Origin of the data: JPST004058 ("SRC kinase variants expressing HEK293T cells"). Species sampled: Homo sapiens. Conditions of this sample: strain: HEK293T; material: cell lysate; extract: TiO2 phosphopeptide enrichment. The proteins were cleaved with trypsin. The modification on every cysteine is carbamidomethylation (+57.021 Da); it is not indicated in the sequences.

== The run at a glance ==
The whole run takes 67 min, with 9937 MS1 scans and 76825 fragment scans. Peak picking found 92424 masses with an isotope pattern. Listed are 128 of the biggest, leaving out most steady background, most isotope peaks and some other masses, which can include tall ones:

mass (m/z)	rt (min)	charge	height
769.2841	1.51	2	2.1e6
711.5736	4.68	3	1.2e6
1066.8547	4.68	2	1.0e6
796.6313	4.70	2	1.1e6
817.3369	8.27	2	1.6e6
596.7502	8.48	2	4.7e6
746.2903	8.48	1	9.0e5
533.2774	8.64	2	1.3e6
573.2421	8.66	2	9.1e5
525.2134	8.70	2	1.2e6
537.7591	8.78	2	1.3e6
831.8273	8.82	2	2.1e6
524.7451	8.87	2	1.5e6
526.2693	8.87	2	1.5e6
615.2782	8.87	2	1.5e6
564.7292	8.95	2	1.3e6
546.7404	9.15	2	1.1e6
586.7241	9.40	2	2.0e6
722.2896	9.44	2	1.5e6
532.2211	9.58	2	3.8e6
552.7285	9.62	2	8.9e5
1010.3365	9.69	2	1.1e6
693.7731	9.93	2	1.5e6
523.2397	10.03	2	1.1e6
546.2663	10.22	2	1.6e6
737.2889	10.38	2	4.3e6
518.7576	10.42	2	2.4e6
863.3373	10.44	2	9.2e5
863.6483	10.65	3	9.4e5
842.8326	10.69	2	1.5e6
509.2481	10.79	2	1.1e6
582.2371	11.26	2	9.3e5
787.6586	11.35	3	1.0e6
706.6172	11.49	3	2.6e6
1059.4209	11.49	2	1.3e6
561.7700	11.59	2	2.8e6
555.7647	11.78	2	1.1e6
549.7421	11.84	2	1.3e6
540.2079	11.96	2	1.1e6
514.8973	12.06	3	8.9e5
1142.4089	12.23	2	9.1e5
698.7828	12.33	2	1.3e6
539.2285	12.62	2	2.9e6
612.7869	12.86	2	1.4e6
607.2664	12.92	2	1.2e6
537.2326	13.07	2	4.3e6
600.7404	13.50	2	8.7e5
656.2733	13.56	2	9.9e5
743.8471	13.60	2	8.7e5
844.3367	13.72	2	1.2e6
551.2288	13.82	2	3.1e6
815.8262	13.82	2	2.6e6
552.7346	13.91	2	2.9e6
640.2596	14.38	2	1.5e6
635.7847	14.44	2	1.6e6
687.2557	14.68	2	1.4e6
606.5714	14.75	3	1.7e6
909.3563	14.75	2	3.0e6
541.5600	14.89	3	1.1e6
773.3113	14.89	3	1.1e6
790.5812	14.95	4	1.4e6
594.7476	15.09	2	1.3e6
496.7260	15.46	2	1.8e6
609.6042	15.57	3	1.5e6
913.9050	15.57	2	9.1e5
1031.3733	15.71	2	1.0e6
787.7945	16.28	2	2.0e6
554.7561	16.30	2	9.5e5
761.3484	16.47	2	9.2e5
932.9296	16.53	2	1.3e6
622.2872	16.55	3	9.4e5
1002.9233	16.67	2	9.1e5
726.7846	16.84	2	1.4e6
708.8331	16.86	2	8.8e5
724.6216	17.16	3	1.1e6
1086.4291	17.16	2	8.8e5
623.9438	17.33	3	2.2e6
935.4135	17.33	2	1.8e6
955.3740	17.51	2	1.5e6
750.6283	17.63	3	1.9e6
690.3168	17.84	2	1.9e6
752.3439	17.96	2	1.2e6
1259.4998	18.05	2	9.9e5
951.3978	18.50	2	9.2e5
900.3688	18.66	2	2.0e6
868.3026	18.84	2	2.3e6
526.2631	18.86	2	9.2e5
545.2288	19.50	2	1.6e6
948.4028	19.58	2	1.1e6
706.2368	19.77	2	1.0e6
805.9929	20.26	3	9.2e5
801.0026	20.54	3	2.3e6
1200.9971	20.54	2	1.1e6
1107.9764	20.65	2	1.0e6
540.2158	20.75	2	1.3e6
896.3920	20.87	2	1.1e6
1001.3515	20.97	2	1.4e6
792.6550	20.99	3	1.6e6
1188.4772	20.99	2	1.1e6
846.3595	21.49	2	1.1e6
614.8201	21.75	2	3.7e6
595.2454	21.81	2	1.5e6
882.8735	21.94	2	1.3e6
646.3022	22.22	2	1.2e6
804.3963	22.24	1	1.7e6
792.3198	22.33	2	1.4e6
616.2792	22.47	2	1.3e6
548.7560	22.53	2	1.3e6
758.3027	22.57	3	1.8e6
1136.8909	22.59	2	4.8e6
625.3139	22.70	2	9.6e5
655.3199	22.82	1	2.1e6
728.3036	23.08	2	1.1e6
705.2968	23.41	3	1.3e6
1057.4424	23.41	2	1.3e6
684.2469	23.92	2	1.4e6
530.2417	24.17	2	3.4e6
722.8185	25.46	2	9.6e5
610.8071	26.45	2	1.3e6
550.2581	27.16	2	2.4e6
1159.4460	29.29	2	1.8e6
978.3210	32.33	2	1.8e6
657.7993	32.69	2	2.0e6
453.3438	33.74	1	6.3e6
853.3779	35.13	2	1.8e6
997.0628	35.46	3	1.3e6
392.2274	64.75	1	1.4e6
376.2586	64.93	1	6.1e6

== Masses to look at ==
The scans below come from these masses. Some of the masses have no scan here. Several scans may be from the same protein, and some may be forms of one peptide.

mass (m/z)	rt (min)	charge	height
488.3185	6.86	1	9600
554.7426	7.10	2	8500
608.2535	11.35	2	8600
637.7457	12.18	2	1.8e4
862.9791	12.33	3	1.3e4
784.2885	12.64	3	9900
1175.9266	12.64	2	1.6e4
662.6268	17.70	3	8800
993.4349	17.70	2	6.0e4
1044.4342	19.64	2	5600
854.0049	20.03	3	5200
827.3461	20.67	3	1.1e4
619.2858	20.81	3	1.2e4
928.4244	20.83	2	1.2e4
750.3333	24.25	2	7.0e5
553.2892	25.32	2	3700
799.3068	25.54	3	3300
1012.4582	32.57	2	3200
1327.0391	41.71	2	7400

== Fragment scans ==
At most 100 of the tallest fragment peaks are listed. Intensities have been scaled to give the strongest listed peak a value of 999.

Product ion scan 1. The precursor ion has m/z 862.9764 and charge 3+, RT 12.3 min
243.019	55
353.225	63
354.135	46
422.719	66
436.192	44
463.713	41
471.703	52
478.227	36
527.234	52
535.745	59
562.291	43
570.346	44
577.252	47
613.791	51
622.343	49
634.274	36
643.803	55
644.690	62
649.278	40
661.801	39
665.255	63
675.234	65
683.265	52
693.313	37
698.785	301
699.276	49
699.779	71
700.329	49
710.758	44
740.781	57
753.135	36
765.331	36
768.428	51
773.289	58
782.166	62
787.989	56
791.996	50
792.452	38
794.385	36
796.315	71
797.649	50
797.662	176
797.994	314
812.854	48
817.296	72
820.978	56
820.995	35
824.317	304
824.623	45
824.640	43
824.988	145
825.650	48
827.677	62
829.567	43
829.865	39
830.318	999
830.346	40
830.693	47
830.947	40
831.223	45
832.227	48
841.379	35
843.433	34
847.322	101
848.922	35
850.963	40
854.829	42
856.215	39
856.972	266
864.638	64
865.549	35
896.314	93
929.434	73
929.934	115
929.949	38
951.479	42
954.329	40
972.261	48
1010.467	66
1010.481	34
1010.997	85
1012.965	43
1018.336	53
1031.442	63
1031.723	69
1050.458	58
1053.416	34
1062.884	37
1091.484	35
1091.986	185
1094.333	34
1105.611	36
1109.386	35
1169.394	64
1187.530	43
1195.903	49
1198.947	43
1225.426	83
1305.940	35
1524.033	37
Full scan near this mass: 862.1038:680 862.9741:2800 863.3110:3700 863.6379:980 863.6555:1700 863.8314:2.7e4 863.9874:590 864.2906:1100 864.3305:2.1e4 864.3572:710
Peak identities: {"y(9)-H3PO4²⁺": 422.719, "y(8)²⁺": 436.192, "y(9)²⁺": 471.703, "y(10)-NH3²⁺": 527.234, "y(10)²⁺": 535.745, "y(12)-H3PO4²⁺": 634.274, "y(12)²⁺": 683.265, "y(13)²⁺": 740.781, "b(7)": 796.315, "p-H3PO4³⁺": 830.318, "y(16)-H3PO4²⁺": 847.322, "p-H2O³⁺": 856.972, "y(16)²⁺": 896.314, "y(18)²⁺": 1018.336, "y(22)²⁺": 1225.426}
Match: HLDGEEDGSS[+79.9663]DQS[+79.9663]QAS[+79.9663]GTTGGRR
ID confidence: 20%
Could also be: HLDGEEDGS[+79.9663]SDQS[+79.9663]QAS[+79.9663]GTTGGRR 20%; HLDGEEDGSS[+79.9663]DQS[+79.9663]QASGT[+79.9663]TGGRR 5%; HLDGEEDGSS[+79.9663]DQS[+79.9663]QASGTT[+79.9663]GGRR 5%
The fragments leave the site open.
Protein: Melanoma-associated antigen D2 (MAGED2, Q9UNF1), if the peptide is right

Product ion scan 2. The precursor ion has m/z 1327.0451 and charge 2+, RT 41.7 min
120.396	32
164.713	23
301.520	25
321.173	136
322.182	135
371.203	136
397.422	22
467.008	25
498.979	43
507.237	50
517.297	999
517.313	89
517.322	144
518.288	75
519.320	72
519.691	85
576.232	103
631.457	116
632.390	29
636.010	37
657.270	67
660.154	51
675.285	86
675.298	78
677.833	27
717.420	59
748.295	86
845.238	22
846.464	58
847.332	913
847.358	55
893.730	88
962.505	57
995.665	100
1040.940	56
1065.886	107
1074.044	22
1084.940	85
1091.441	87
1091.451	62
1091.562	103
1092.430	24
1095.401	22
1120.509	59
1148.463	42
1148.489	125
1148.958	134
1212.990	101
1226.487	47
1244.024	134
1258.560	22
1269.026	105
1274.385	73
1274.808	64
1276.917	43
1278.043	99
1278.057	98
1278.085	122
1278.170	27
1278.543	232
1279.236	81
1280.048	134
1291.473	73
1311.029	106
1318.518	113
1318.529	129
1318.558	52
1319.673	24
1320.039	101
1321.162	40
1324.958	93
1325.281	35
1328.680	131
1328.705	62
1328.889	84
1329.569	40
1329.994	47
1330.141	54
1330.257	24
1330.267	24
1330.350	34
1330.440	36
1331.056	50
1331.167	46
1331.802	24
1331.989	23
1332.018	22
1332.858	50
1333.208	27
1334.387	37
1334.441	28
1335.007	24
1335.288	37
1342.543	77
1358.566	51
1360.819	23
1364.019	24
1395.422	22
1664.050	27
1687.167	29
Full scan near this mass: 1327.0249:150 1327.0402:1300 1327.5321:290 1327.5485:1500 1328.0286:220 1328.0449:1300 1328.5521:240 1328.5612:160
Peak identities: {"y(3)": 321.173, "y(5)": 517.297, "b(6)-H2O": 657.270, "b(6)": 675.285, "y(7)": 717.420, "y(8)": 846.464, "b(8)": 847.332, "b(10)": 1091.451, "b(11)": 1148.463, "y(22)²⁺": 1212.990, "y(11)-NH3": 1226.487, "p-H3PO4²⁺": 1278.057, "p-NH3²⁺": 1318.529}
Match: VEEESTGDPFGFDS[+79.9663]DDESLPVSSK
ID confidence: 90%
Protein: Wings apart-like protein homolog (WAPL, Q7Z5K2)

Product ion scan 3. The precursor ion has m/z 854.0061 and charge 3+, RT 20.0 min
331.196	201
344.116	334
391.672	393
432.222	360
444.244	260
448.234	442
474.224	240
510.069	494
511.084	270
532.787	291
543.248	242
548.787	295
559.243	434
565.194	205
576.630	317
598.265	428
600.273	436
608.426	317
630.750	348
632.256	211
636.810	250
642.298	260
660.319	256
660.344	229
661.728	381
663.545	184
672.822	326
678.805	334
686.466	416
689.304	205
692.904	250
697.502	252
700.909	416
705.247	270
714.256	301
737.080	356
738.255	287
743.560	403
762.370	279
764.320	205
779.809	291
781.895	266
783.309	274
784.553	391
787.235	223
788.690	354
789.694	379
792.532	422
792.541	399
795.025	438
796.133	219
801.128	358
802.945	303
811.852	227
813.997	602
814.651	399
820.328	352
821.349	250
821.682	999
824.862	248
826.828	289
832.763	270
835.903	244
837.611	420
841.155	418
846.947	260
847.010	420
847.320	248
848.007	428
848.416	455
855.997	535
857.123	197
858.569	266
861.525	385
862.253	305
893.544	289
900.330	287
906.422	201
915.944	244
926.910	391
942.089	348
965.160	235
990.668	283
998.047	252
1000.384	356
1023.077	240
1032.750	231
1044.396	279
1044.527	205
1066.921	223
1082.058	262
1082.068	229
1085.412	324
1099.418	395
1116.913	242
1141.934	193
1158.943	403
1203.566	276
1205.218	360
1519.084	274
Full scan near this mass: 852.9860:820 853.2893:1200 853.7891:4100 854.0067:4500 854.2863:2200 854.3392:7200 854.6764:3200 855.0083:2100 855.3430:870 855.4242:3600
Peak identities: {"y(3)": 331.196, "b(4)": 474.224, "b(5)-H2O": 543.248, "y(11)²⁺": 630.750, "b(6)-H2O": 642.298, "b(6)": 660.319, "y(12)-H2O²⁺": 705.247, "y(12)²⁺": 714.256, "b(15)-H2O²⁺": 783.309, "p-H3PO4³⁺": 821.349, "b(16)-H3PO4²⁺": 826.828, "p-H2O³⁺": 848.007, "b(8)": 848.416, "y(16)²⁺": 900.330, "y(18)²⁺": 1000.384, "y(20)-H2O²⁺": 1099.418, "y(21)²⁺": 1158.943}
Match: DKTESVTSGPMS[+79.9663]PEGS[+79.9663]PSKS[+79.9663]PSK
ID confidence: 30%
Could also be: DKTESVTSGPMS[+79.9663]PEGS[+79.9663]PS[+79.9663]KSPSK 15%; DKTESVTSGPMS[+79.9663]PEGSPS[+79.9663]KS[+79.9663]PSK 5%
The fragments leave the site open.
Protein: Beta-adducin (ADD2, P35612), if the peptide is right

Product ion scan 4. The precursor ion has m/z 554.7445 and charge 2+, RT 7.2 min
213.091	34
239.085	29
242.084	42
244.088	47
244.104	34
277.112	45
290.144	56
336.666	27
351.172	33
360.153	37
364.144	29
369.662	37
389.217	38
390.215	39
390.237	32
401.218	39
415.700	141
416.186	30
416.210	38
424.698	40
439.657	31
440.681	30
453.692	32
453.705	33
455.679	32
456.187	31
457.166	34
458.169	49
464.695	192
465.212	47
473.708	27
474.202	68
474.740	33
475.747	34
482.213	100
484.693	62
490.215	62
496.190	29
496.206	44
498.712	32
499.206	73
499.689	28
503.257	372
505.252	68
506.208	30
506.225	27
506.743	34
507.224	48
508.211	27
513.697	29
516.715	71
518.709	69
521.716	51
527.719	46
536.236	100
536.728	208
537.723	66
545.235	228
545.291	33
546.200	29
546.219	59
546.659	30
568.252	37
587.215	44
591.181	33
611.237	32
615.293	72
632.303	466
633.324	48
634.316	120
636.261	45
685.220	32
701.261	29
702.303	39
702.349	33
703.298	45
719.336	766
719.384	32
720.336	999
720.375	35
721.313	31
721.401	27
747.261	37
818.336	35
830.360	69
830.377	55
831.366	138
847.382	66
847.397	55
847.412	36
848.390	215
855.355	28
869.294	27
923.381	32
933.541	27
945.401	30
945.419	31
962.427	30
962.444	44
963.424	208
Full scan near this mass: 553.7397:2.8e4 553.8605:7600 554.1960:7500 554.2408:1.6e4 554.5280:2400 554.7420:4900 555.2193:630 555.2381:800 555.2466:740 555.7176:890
Peak identities: nothing assigned
Match: unidentified

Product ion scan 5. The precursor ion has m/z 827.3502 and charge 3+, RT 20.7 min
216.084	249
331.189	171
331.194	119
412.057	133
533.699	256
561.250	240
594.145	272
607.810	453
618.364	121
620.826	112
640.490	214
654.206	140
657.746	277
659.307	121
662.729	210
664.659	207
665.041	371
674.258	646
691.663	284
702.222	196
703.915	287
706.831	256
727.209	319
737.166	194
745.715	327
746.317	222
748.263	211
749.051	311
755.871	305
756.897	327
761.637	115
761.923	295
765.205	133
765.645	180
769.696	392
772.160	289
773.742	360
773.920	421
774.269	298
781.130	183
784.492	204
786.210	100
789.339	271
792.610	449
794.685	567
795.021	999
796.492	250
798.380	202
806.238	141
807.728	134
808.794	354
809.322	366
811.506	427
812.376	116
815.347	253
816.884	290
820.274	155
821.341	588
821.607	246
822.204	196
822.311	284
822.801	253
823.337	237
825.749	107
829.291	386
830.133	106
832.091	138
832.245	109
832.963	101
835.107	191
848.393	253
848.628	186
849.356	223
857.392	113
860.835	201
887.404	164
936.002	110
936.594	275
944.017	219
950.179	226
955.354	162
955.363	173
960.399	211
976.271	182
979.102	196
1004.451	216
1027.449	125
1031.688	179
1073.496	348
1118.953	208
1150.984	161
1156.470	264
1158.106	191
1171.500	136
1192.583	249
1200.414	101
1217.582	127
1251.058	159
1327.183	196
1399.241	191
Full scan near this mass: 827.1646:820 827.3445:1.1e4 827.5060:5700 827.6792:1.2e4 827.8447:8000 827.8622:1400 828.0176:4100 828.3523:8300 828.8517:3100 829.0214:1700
Peak identities: {"y(3)": 331.194, "b(5)": 561.250, "b(13)²⁺": 659.307, "y(12)²⁺": 674.258, "p-H3PO4³⁺": 794.685, "p-H3PO4³⁺ M+1": 795.021, "p-H2O³⁺": 821.341, "b(8)": 848.393, "b(9)-H2O": 887.404, "y(18)²⁺": 960.399, "y(21)²⁺": 1118.953}
Match: DKTESVTSGPMSPEGS[+79.9663]PSKS[+79.9663]PSK
ID confidence: 35%
Could also be: DKTESVTSGPMSPEGSPS[+79.9663]KS[+79.9663]PSK 15%; DKTESVTSGPMSPEGS[+79.9663]PS[+79.9663]KSPSK 15%; DKTESVTSGPMS[+79.9663]PEGS[+79.9663]PSKSPSK 5%
The fragments leave the site open.
Protein: Beta-adducin (ADD2, P35612), if the peptide is right

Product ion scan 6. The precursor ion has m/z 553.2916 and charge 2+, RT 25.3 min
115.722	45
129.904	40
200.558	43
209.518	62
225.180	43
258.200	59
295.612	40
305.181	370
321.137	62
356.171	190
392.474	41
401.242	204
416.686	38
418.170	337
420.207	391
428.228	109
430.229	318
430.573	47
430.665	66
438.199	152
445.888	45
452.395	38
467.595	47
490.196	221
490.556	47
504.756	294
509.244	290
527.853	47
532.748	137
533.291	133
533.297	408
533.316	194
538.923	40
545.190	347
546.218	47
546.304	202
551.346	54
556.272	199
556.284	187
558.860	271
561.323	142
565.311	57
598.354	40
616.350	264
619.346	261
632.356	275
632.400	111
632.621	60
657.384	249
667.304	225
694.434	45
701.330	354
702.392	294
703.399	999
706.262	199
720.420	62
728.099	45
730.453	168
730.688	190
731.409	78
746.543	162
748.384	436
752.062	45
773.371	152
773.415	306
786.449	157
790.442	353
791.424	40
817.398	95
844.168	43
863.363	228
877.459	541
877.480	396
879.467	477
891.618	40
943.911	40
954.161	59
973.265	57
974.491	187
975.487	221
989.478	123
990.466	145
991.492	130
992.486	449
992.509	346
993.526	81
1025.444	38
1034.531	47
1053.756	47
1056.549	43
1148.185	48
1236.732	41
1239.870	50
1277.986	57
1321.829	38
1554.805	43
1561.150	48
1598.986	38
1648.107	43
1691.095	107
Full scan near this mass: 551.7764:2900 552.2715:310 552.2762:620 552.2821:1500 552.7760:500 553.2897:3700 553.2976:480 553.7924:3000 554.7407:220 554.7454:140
Peak identities: {"y(3)": 305.181, "y(4)": 420.207, "y(9)-H2O²⁺": 430.229, "y(5)": 533.291, "y(6)": 632.356, "y(7)": 703.399, "y(9)": 877.459, "y(10)": 992.486}
Match: LDSSAVLDTGK
ID confidence: 99%
Protein: Leucine-rich PPR motif-containing protein, mitochondrial (LRPPRC, P42704)

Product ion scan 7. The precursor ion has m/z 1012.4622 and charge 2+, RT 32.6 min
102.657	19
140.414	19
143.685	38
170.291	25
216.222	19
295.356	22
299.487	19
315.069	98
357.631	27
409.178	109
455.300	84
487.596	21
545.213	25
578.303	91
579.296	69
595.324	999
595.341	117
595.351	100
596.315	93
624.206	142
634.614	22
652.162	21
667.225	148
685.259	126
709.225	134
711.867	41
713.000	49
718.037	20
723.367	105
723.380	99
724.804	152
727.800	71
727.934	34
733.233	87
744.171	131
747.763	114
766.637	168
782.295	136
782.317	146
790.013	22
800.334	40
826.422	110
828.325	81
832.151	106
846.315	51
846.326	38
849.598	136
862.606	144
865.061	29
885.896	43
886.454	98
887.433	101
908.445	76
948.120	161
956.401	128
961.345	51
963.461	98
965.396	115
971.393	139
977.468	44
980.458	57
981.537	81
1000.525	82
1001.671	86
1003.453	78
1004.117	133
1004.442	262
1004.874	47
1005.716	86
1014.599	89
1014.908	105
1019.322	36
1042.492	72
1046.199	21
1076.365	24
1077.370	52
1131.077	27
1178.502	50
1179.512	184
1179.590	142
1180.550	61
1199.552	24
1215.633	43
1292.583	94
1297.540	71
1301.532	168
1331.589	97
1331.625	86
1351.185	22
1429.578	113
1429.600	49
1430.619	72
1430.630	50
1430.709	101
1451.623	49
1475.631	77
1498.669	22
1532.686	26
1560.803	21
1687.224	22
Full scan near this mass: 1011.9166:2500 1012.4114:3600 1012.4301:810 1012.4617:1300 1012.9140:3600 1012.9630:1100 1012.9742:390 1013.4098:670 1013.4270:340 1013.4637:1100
Peak identities: {"y(5)-NH3": 578.303, "y(5)": 595.324, "y(6)": 723.380, "y(7)": 886.454, "p-H3PO4²⁺": 963.461, "p-H2O²⁺": 1003.453, "y(9)": 1180.550, "b(12)": 1301.532, "b(13)-H3PO4": 1331.625, "b(13)": 1429.600}
Match: ASQSAGDINT[+79.9663]IYQPPEPR
ID confidence: 50%
Could also be: ASQS[+79.9663]AGDINTIYQPPEPR 5%
The fragments leave the site open.
Protein: Mitogen-activated protein kinase kinase kinase 3 (MAP3K3, Q99759), if the peptide is right

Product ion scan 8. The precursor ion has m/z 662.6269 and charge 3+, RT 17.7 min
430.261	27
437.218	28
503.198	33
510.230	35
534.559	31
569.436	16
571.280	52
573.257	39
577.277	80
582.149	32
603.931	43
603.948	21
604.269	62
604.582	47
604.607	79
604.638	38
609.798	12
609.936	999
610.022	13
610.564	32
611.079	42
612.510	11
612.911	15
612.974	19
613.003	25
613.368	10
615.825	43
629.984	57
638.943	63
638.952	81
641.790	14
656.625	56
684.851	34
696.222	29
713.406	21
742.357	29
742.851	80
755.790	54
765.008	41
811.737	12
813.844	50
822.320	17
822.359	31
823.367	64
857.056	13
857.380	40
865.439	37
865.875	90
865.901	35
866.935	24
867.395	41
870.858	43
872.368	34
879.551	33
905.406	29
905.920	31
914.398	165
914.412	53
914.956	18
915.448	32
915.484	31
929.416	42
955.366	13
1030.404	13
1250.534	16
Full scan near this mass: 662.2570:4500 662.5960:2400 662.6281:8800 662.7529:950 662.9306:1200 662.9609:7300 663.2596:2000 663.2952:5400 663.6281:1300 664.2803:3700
Peak identities: {"y(4)": 430.261, "b(5)": 503.198, "y(17)³⁺": 609.936, "y(18)³⁺": 638.952, "p-H2O³⁺": 656.625, "y(14)²⁺": 742.357, "y(15)-NH3²⁺": 813.844, "y(15)²⁺": 822.359, "y(16)²⁺": 865.875, "y(17)-H2O²⁺": 905.406, "y(17)²⁺": 914.398}
Match: ASPSCSS[+79.9663]PTRDSSGVPVSK
ID confidence: 25%
Could also be: ASPSCSSPTRDSS[+79.9663]GVPVSK 20%; ASPSCSSPTRDS[+79.9663]SGVPVSK 15%; ASPSCSSPTRDSSGVPVS[+79.9663]K 15%
The fragments leave the site open.
Protein: NOP protein chaperone 1 (NOPCHAP1, Q8N5I9), if the peptide is right

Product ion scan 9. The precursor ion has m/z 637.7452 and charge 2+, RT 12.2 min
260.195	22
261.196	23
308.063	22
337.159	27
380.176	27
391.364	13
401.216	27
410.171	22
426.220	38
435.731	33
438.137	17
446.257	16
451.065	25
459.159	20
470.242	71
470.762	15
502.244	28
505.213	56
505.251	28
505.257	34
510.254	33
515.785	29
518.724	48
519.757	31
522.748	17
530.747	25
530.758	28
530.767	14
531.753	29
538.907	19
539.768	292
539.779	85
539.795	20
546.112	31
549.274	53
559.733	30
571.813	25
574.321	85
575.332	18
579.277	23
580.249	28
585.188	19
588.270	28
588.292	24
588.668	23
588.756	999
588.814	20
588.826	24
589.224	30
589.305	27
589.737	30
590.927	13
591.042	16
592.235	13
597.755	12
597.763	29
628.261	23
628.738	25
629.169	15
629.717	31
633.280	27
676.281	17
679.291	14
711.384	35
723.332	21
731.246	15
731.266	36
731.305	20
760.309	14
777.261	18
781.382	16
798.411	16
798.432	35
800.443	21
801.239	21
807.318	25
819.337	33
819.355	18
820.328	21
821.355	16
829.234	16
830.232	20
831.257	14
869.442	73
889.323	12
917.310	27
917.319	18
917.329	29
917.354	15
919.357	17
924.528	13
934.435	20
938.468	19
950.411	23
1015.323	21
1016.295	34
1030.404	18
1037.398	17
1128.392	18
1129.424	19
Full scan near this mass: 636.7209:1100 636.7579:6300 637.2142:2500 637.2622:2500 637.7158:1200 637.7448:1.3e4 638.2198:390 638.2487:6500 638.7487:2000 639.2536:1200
Peak identities: {"y(2)": 260.195, "b(3)-H3PO4": 308.063, "int. HQA": 337.159, "y(8)-H2O²⁺": 426.220, "y(4)": 446.257, "b(9)-H3PO4²⁺": 459.159, "y(10)-H3PO4²⁺": 505.257, "y(9)²⁺": 518.724, "y(5)": 574.321, "p-H3PO4²⁺": 588.756, "p-H2O²⁺": 628.738, "y(6)": 711.384, "b(7)-H3PO4": 731.246, "y(7)-NH3": 781.382, "y(7)": 798.411, "b(7)": 829.234, "y(8)": 869.442, "b(9)-H3PO4": 917.319, "y(9)-H3PO4": 938.468, "b(10)-H3PO4": 1030.404, "b(10)": 1128.392}
Match: S[+79.9663]AS[+79.9663]ASHQADIK
ID confidence: 99%
Protein: Delta(14)-sterol reductase LBR (LBR, Q14739)

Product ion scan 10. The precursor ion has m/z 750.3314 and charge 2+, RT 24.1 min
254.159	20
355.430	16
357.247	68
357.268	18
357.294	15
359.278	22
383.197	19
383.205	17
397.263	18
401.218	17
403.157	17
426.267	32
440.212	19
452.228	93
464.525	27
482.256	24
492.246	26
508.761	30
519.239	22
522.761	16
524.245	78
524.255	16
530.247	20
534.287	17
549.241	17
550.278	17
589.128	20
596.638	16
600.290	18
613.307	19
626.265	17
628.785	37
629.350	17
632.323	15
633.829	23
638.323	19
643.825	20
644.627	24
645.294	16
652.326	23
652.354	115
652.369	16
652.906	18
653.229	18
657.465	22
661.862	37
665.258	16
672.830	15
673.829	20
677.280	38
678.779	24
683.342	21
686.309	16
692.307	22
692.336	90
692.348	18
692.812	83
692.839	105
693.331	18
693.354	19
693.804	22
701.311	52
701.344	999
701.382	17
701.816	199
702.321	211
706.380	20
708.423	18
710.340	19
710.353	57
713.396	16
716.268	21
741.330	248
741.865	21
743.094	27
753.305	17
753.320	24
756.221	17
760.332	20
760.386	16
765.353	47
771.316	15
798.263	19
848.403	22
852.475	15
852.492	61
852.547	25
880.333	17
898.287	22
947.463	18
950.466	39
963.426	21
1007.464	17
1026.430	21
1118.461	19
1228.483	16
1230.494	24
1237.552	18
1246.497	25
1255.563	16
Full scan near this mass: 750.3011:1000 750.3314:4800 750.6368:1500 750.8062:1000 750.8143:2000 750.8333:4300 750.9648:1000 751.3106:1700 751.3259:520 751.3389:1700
Peak identities: {"b(2)": 254.159, "y(3)": 357.247, "b(3)": 383.205, "y(4)-H3PO4": 426.267, "b(4)-H3PO4": 452.228, "y(4)": 524.245, "b(11)²⁺": 677.280, "p-H3PO4²⁺": 701.344, "b(6)-H2O": 716.268, "p-H2O²⁺": 741.330, "b(7)-H3PO4": 765.353, "y(8)-H3PO4": 852.475, "y(8)": 950.466, "y(10)-H2O": 1228.483, "y(10)": 1246.497, "b(11)-H3PO4": 1255.563}
Match: RPES[+79.9663]PSEIS[+79.9663]PIK
ID confidence: 98%
Protein: Wings apart-like protein homolog (WAPL, Q7Z5K2)

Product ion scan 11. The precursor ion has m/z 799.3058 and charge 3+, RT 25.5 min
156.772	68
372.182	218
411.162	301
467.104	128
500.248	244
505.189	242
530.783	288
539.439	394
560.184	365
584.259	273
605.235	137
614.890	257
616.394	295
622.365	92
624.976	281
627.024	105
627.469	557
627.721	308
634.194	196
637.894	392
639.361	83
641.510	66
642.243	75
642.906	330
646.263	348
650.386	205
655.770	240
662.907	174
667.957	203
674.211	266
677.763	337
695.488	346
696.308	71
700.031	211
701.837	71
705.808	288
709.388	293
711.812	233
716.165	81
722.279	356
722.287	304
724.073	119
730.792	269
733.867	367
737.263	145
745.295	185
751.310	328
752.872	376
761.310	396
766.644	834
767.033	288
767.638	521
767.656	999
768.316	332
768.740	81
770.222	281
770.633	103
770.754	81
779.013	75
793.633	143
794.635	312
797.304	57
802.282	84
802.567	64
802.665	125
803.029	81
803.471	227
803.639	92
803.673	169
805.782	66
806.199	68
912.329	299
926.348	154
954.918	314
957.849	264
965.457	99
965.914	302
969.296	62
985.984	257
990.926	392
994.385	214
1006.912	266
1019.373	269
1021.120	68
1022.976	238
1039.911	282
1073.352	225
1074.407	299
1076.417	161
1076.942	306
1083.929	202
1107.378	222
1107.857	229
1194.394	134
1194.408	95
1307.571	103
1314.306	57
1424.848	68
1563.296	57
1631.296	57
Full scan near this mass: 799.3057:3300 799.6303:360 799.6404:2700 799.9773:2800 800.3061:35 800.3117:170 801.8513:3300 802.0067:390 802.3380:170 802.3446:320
Peak identities: {"y(3)": 411.162, "b(5)": 642.243, "y(6)": 696.308, "y(13)-H3PO4²⁺": 705.808, "y(18)³⁺": 722.279, "p-H3PO4³⁺": 766.644, "p-NH3³⁺": 793.633, "y(8)": 926.348, "y(16)²⁺": 957.849, "b(9)": 1074.407, "b(19)-H3PO4²⁺": 1076.417, "y(10)": 1194.394}
Match: CAHLCMDSVKTS[+79.9663]DDEVGS[+79.9663]PK
ID confidence: 55%
Could also be: CAHLCMDSVKT[+79.9663]SDDEVGS[+79.9663]PK 30%
The fragments leave the site open.
Protein: Aftiphilin (AFTPH, Q6ULP2)

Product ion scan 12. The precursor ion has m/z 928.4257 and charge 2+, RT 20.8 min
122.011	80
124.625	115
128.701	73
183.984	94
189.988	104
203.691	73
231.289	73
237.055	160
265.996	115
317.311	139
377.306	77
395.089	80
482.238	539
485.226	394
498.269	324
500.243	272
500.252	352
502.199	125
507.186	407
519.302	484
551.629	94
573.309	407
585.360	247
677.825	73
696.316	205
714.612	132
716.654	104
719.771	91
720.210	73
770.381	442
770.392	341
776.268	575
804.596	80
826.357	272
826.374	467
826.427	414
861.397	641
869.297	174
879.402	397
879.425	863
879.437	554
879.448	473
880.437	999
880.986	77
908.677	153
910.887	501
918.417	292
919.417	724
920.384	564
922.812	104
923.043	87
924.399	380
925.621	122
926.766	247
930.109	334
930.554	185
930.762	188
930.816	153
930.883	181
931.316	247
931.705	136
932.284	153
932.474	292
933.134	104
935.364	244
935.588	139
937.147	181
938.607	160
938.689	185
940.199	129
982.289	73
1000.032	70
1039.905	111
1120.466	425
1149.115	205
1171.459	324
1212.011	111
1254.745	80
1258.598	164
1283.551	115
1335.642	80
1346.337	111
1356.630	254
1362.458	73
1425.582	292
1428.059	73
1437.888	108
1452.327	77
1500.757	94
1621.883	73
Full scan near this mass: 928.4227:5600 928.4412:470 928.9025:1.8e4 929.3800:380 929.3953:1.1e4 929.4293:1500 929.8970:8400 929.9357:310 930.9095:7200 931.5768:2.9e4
Peak identities: {"b(4)-H2O": 482.238, "b(4)": 500.243, "b(8)-H2O²⁺": 502.199, "y(5)": 573.309, "b(7)-H3PO4": 826.374, "p-H3PO4²⁺": 879.437, "p-H2O²⁺": 919.417, "b(9)": 1120.466, "y(11)-H3PO4": 1258.598, "b(10)": 1283.551, "b(12)": 1425.582}
Match: RLDDQES[+79.9663]PVYAAQQR
ID confidence: 90%
Protein: Paired amphipathic helix protein Sin3a (SIN3A, Q96ST3)

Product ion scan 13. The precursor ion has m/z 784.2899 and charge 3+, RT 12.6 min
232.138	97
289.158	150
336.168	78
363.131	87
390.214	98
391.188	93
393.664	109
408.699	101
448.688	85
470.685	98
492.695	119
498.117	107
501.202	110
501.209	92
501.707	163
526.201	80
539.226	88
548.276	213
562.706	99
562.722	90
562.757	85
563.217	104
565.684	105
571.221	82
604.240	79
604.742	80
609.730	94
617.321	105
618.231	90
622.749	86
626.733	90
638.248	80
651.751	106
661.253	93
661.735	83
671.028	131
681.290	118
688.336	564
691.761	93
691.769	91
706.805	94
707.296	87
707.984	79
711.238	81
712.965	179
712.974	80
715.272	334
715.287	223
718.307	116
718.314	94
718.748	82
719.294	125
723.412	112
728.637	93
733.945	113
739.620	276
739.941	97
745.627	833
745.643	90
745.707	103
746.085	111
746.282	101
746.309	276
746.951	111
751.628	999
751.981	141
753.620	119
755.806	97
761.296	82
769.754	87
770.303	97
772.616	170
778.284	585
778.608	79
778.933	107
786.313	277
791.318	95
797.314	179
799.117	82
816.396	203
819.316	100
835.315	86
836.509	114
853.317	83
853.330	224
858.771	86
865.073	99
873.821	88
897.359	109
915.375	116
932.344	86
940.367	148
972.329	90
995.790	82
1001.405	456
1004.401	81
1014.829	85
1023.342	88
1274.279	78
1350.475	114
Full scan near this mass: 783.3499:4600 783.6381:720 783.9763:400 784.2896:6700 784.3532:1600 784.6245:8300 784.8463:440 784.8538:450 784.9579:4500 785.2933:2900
Peak identities: {"y(2)": 232.138, "y(3)": 289.158, "y(4)": 390.214, "y(8)²⁺": 393.664, "y(9)-H3PO4²⁺": 408.699, "y(9)-H2O²⁺": 448.688, "b(9)²⁺": 470.685, "y(10)-NH3²⁺": 492.695, "y(10)²⁺": 501.209, "y(6)": 548.276, "b(11)-H3PO4²⁺": 562.706, "y(12)²⁺": 622.749, "b(12)-H3PO4²⁺": 626.733, "b(6)": 681.290, "y(8)-H3PO4": 688.336, "y(7)": 715.272, "p-H3PO4³⁺": 751.628, "y(15)-NH3²⁺": 769.754, "y(15)²⁺": 778.284, "p-NH3³⁺": 778.608, "y(8)": 786.313, "y(9)-H3PO4": 816.396, "b(8)-H2O": 835.315, "b(16)-H3PO4²⁺": 853.317, "b(8)": 853.330, "y(9)-NH3": 897.359, "b(18)-H3PO4²⁺": 932.344, "b(9)": 940.367, "b(18)-H2O²⁺": 972.329, "y(10)": 1001.405, "b(19)-NH3²⁺": 1023.342, "b(12)": 1350.475}
Match: HLDGEEDGSS[+79.9663]DQSQAS[+79.9663]GTTGGR
ID confidence: 95%
Protein: Melanoma-associated antigen D2 (MAGED2, Q9UNF1)

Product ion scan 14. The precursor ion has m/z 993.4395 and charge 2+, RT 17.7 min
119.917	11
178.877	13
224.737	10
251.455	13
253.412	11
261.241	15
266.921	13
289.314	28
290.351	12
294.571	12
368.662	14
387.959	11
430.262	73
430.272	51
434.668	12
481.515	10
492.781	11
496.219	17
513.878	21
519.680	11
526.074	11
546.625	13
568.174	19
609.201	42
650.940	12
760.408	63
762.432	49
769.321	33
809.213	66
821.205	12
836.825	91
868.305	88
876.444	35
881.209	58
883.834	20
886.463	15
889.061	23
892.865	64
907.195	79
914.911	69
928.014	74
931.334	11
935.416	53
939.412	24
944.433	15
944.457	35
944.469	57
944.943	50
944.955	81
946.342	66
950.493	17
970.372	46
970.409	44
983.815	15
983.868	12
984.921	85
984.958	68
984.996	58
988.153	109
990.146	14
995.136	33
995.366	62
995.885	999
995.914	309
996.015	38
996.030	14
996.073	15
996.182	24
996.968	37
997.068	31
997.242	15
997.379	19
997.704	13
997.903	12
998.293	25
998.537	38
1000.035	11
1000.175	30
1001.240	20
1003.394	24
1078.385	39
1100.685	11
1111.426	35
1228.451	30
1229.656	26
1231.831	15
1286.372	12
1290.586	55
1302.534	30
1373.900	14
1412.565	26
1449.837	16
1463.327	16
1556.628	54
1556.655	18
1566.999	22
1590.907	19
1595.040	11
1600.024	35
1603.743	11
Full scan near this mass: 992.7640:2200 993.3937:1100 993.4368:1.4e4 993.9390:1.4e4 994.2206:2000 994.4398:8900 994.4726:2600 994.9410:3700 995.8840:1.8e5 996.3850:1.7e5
Peak identities: {"y(4)": 430.262, "y(8)": 760.408, "p-H3PO4²⁺": 944.457, "p-NH3²⁺": 984.921, "b(10)": 1111.426, "y(12)": 1229.656, "b(13)-H3PO4": 1302.534, "b(15)": 1556.628}
Match: ASPSCSS[+79.9663]PTRDSSGVPVSK
ID confidence: 30%
Could also be: ASPSCS[+79.9663]SPTRDSSGVPVSK 30%; AS[+79.9663]PSCSSPTRDSSGVPVSK 20%; ASPS[+79.9663]CSSPTRDSSGVPVSK 10%
The fragments leave the site open.
Protein: NOP protein chaperone 1 (NOPCHAP1, Q8N5I9)

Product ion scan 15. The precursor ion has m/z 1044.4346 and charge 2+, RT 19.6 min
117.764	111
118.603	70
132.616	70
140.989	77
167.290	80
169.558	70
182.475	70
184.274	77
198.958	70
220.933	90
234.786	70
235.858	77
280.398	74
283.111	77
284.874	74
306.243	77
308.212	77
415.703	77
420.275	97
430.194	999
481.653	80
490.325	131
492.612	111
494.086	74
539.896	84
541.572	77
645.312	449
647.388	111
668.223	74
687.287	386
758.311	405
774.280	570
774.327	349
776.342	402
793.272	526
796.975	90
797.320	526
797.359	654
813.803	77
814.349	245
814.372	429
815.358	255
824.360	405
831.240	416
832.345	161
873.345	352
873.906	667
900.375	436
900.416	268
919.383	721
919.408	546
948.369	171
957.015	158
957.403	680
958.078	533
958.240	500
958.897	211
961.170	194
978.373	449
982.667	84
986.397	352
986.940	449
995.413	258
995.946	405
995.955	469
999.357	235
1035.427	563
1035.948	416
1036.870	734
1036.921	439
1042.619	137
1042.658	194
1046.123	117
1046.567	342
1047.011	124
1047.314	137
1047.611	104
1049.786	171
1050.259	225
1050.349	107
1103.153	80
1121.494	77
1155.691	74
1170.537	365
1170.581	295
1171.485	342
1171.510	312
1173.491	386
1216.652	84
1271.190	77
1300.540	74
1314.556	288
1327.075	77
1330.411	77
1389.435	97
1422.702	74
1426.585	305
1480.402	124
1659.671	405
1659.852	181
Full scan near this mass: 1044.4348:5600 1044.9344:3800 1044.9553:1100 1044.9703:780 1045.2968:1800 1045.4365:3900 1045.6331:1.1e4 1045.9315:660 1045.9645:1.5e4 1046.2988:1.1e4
Peak identities: {"b(5)": 430.194, "b(8)": 774.327, "y(6)-NH3": 797.320, "y(6)": 814.349, "y(6) M+1": 815.358, "y(16)-H3PO4²⁺": 824.360, "b(10)-H2O": 900.375, "y(18)²⁺": 957.403, "y(8)": 986.397, "p-H2O²⁺": 1035.427}
Match: SSPASSQEGSPSGDQQFS[+79.9663]PK
ID confidence: 90%
Protein: PAX-interacting protein 1 (PAXIP1, Q6ZW49)

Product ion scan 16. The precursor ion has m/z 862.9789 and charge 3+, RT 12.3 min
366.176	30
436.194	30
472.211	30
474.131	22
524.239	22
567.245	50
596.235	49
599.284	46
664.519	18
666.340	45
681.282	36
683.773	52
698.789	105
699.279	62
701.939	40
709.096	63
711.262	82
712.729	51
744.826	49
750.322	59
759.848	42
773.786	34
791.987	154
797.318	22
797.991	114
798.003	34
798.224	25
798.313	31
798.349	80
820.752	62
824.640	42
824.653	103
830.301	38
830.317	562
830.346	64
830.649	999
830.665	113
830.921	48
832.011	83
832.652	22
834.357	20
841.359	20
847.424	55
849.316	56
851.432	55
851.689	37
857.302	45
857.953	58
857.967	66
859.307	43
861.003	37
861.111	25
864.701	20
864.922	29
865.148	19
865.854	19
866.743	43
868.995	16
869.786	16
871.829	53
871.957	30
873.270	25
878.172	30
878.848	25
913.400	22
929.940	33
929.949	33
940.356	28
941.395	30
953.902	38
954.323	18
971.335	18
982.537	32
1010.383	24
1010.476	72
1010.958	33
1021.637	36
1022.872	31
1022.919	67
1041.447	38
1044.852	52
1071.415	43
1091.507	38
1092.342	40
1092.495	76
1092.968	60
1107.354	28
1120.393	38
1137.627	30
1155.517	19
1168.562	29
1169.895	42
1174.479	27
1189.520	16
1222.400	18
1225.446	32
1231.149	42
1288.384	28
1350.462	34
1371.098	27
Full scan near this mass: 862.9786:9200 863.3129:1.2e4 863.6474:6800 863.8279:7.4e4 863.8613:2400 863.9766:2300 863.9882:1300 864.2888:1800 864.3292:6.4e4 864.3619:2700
Peak identities: nothing assigned
Match: not identified

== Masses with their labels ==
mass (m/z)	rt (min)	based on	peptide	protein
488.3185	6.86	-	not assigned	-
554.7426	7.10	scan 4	not assigned	-
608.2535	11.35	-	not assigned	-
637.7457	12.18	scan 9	S[+79.9663]AS[+79.9663]ASHQADIK	LBR
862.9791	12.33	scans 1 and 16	HLDGEEDGSS[+79.9663]DQS[+79.9663]QAS[+79.9663]GTTGGRR (only a guess)	MAGED2, if the peptide is right
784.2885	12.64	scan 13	HLDGEEDGSS[+79.9663]DQSQAS[+79.9663]GTTGGR	MAGED2
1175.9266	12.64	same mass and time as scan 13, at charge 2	HLDGEEDGSS[+79.9663]DQSQAS[+79.9663]GTTGGR	MAGED2
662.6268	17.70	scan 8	ASPSCSS[+79.9663]PTRDSSGVPVSK (only a guess)	NOPCHAP1, if the peptide is right
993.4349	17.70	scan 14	ASPSCSS[+79.9663]PTRDSSGVPVSK (site uncertain)	NOPCHAP1
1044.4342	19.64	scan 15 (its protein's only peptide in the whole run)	SSPASSQEGSPSGDQQFS[+79.9663]PK	PAXIP1 (rests on one peptide)
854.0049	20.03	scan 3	DKTESVTSGPMS[+79.9663]PEGS[+79.9663]PSKS[+79.9663]PSK (only a guess)	ADD2, if the peptide is right
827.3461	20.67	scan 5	DKTESVTSGPMSPEGS[+79.9663]PSKS[+79.9663]PSK (only a guess)	ADD2, if the peptide is right
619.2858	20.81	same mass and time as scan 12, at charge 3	RLDDQES[+79.9663]PVYAAQQR	SIN3A
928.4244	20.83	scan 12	RLDDQES[+79.9663]PVYAAQQR	SIN3A
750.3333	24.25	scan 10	RPES[+79.9663]PSEIS[+79.9663]PIK	WAPL
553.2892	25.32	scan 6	LDSSAVLDTGK	LRPPRC
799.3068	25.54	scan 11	CAHLCMDSVKTS[+79.9663]DDEVGS[+79.9663]PK (site uncertain)	AFTPH
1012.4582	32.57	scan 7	ASQSAGDINT[+79.9663]IYQPPEPR (uncertain)	MAP3K3, if the peptide is right
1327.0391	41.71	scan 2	VEEESTGDPFGFDS[+79.9663]DDESLPVSSK	WAPL

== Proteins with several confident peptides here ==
- Scans 2 and 10: 2 peptides of Wings apart-like protein homolog (WAPL, Q7Z5K2). These scans cover residues 64-87 and 218-229 of its 1190 residues.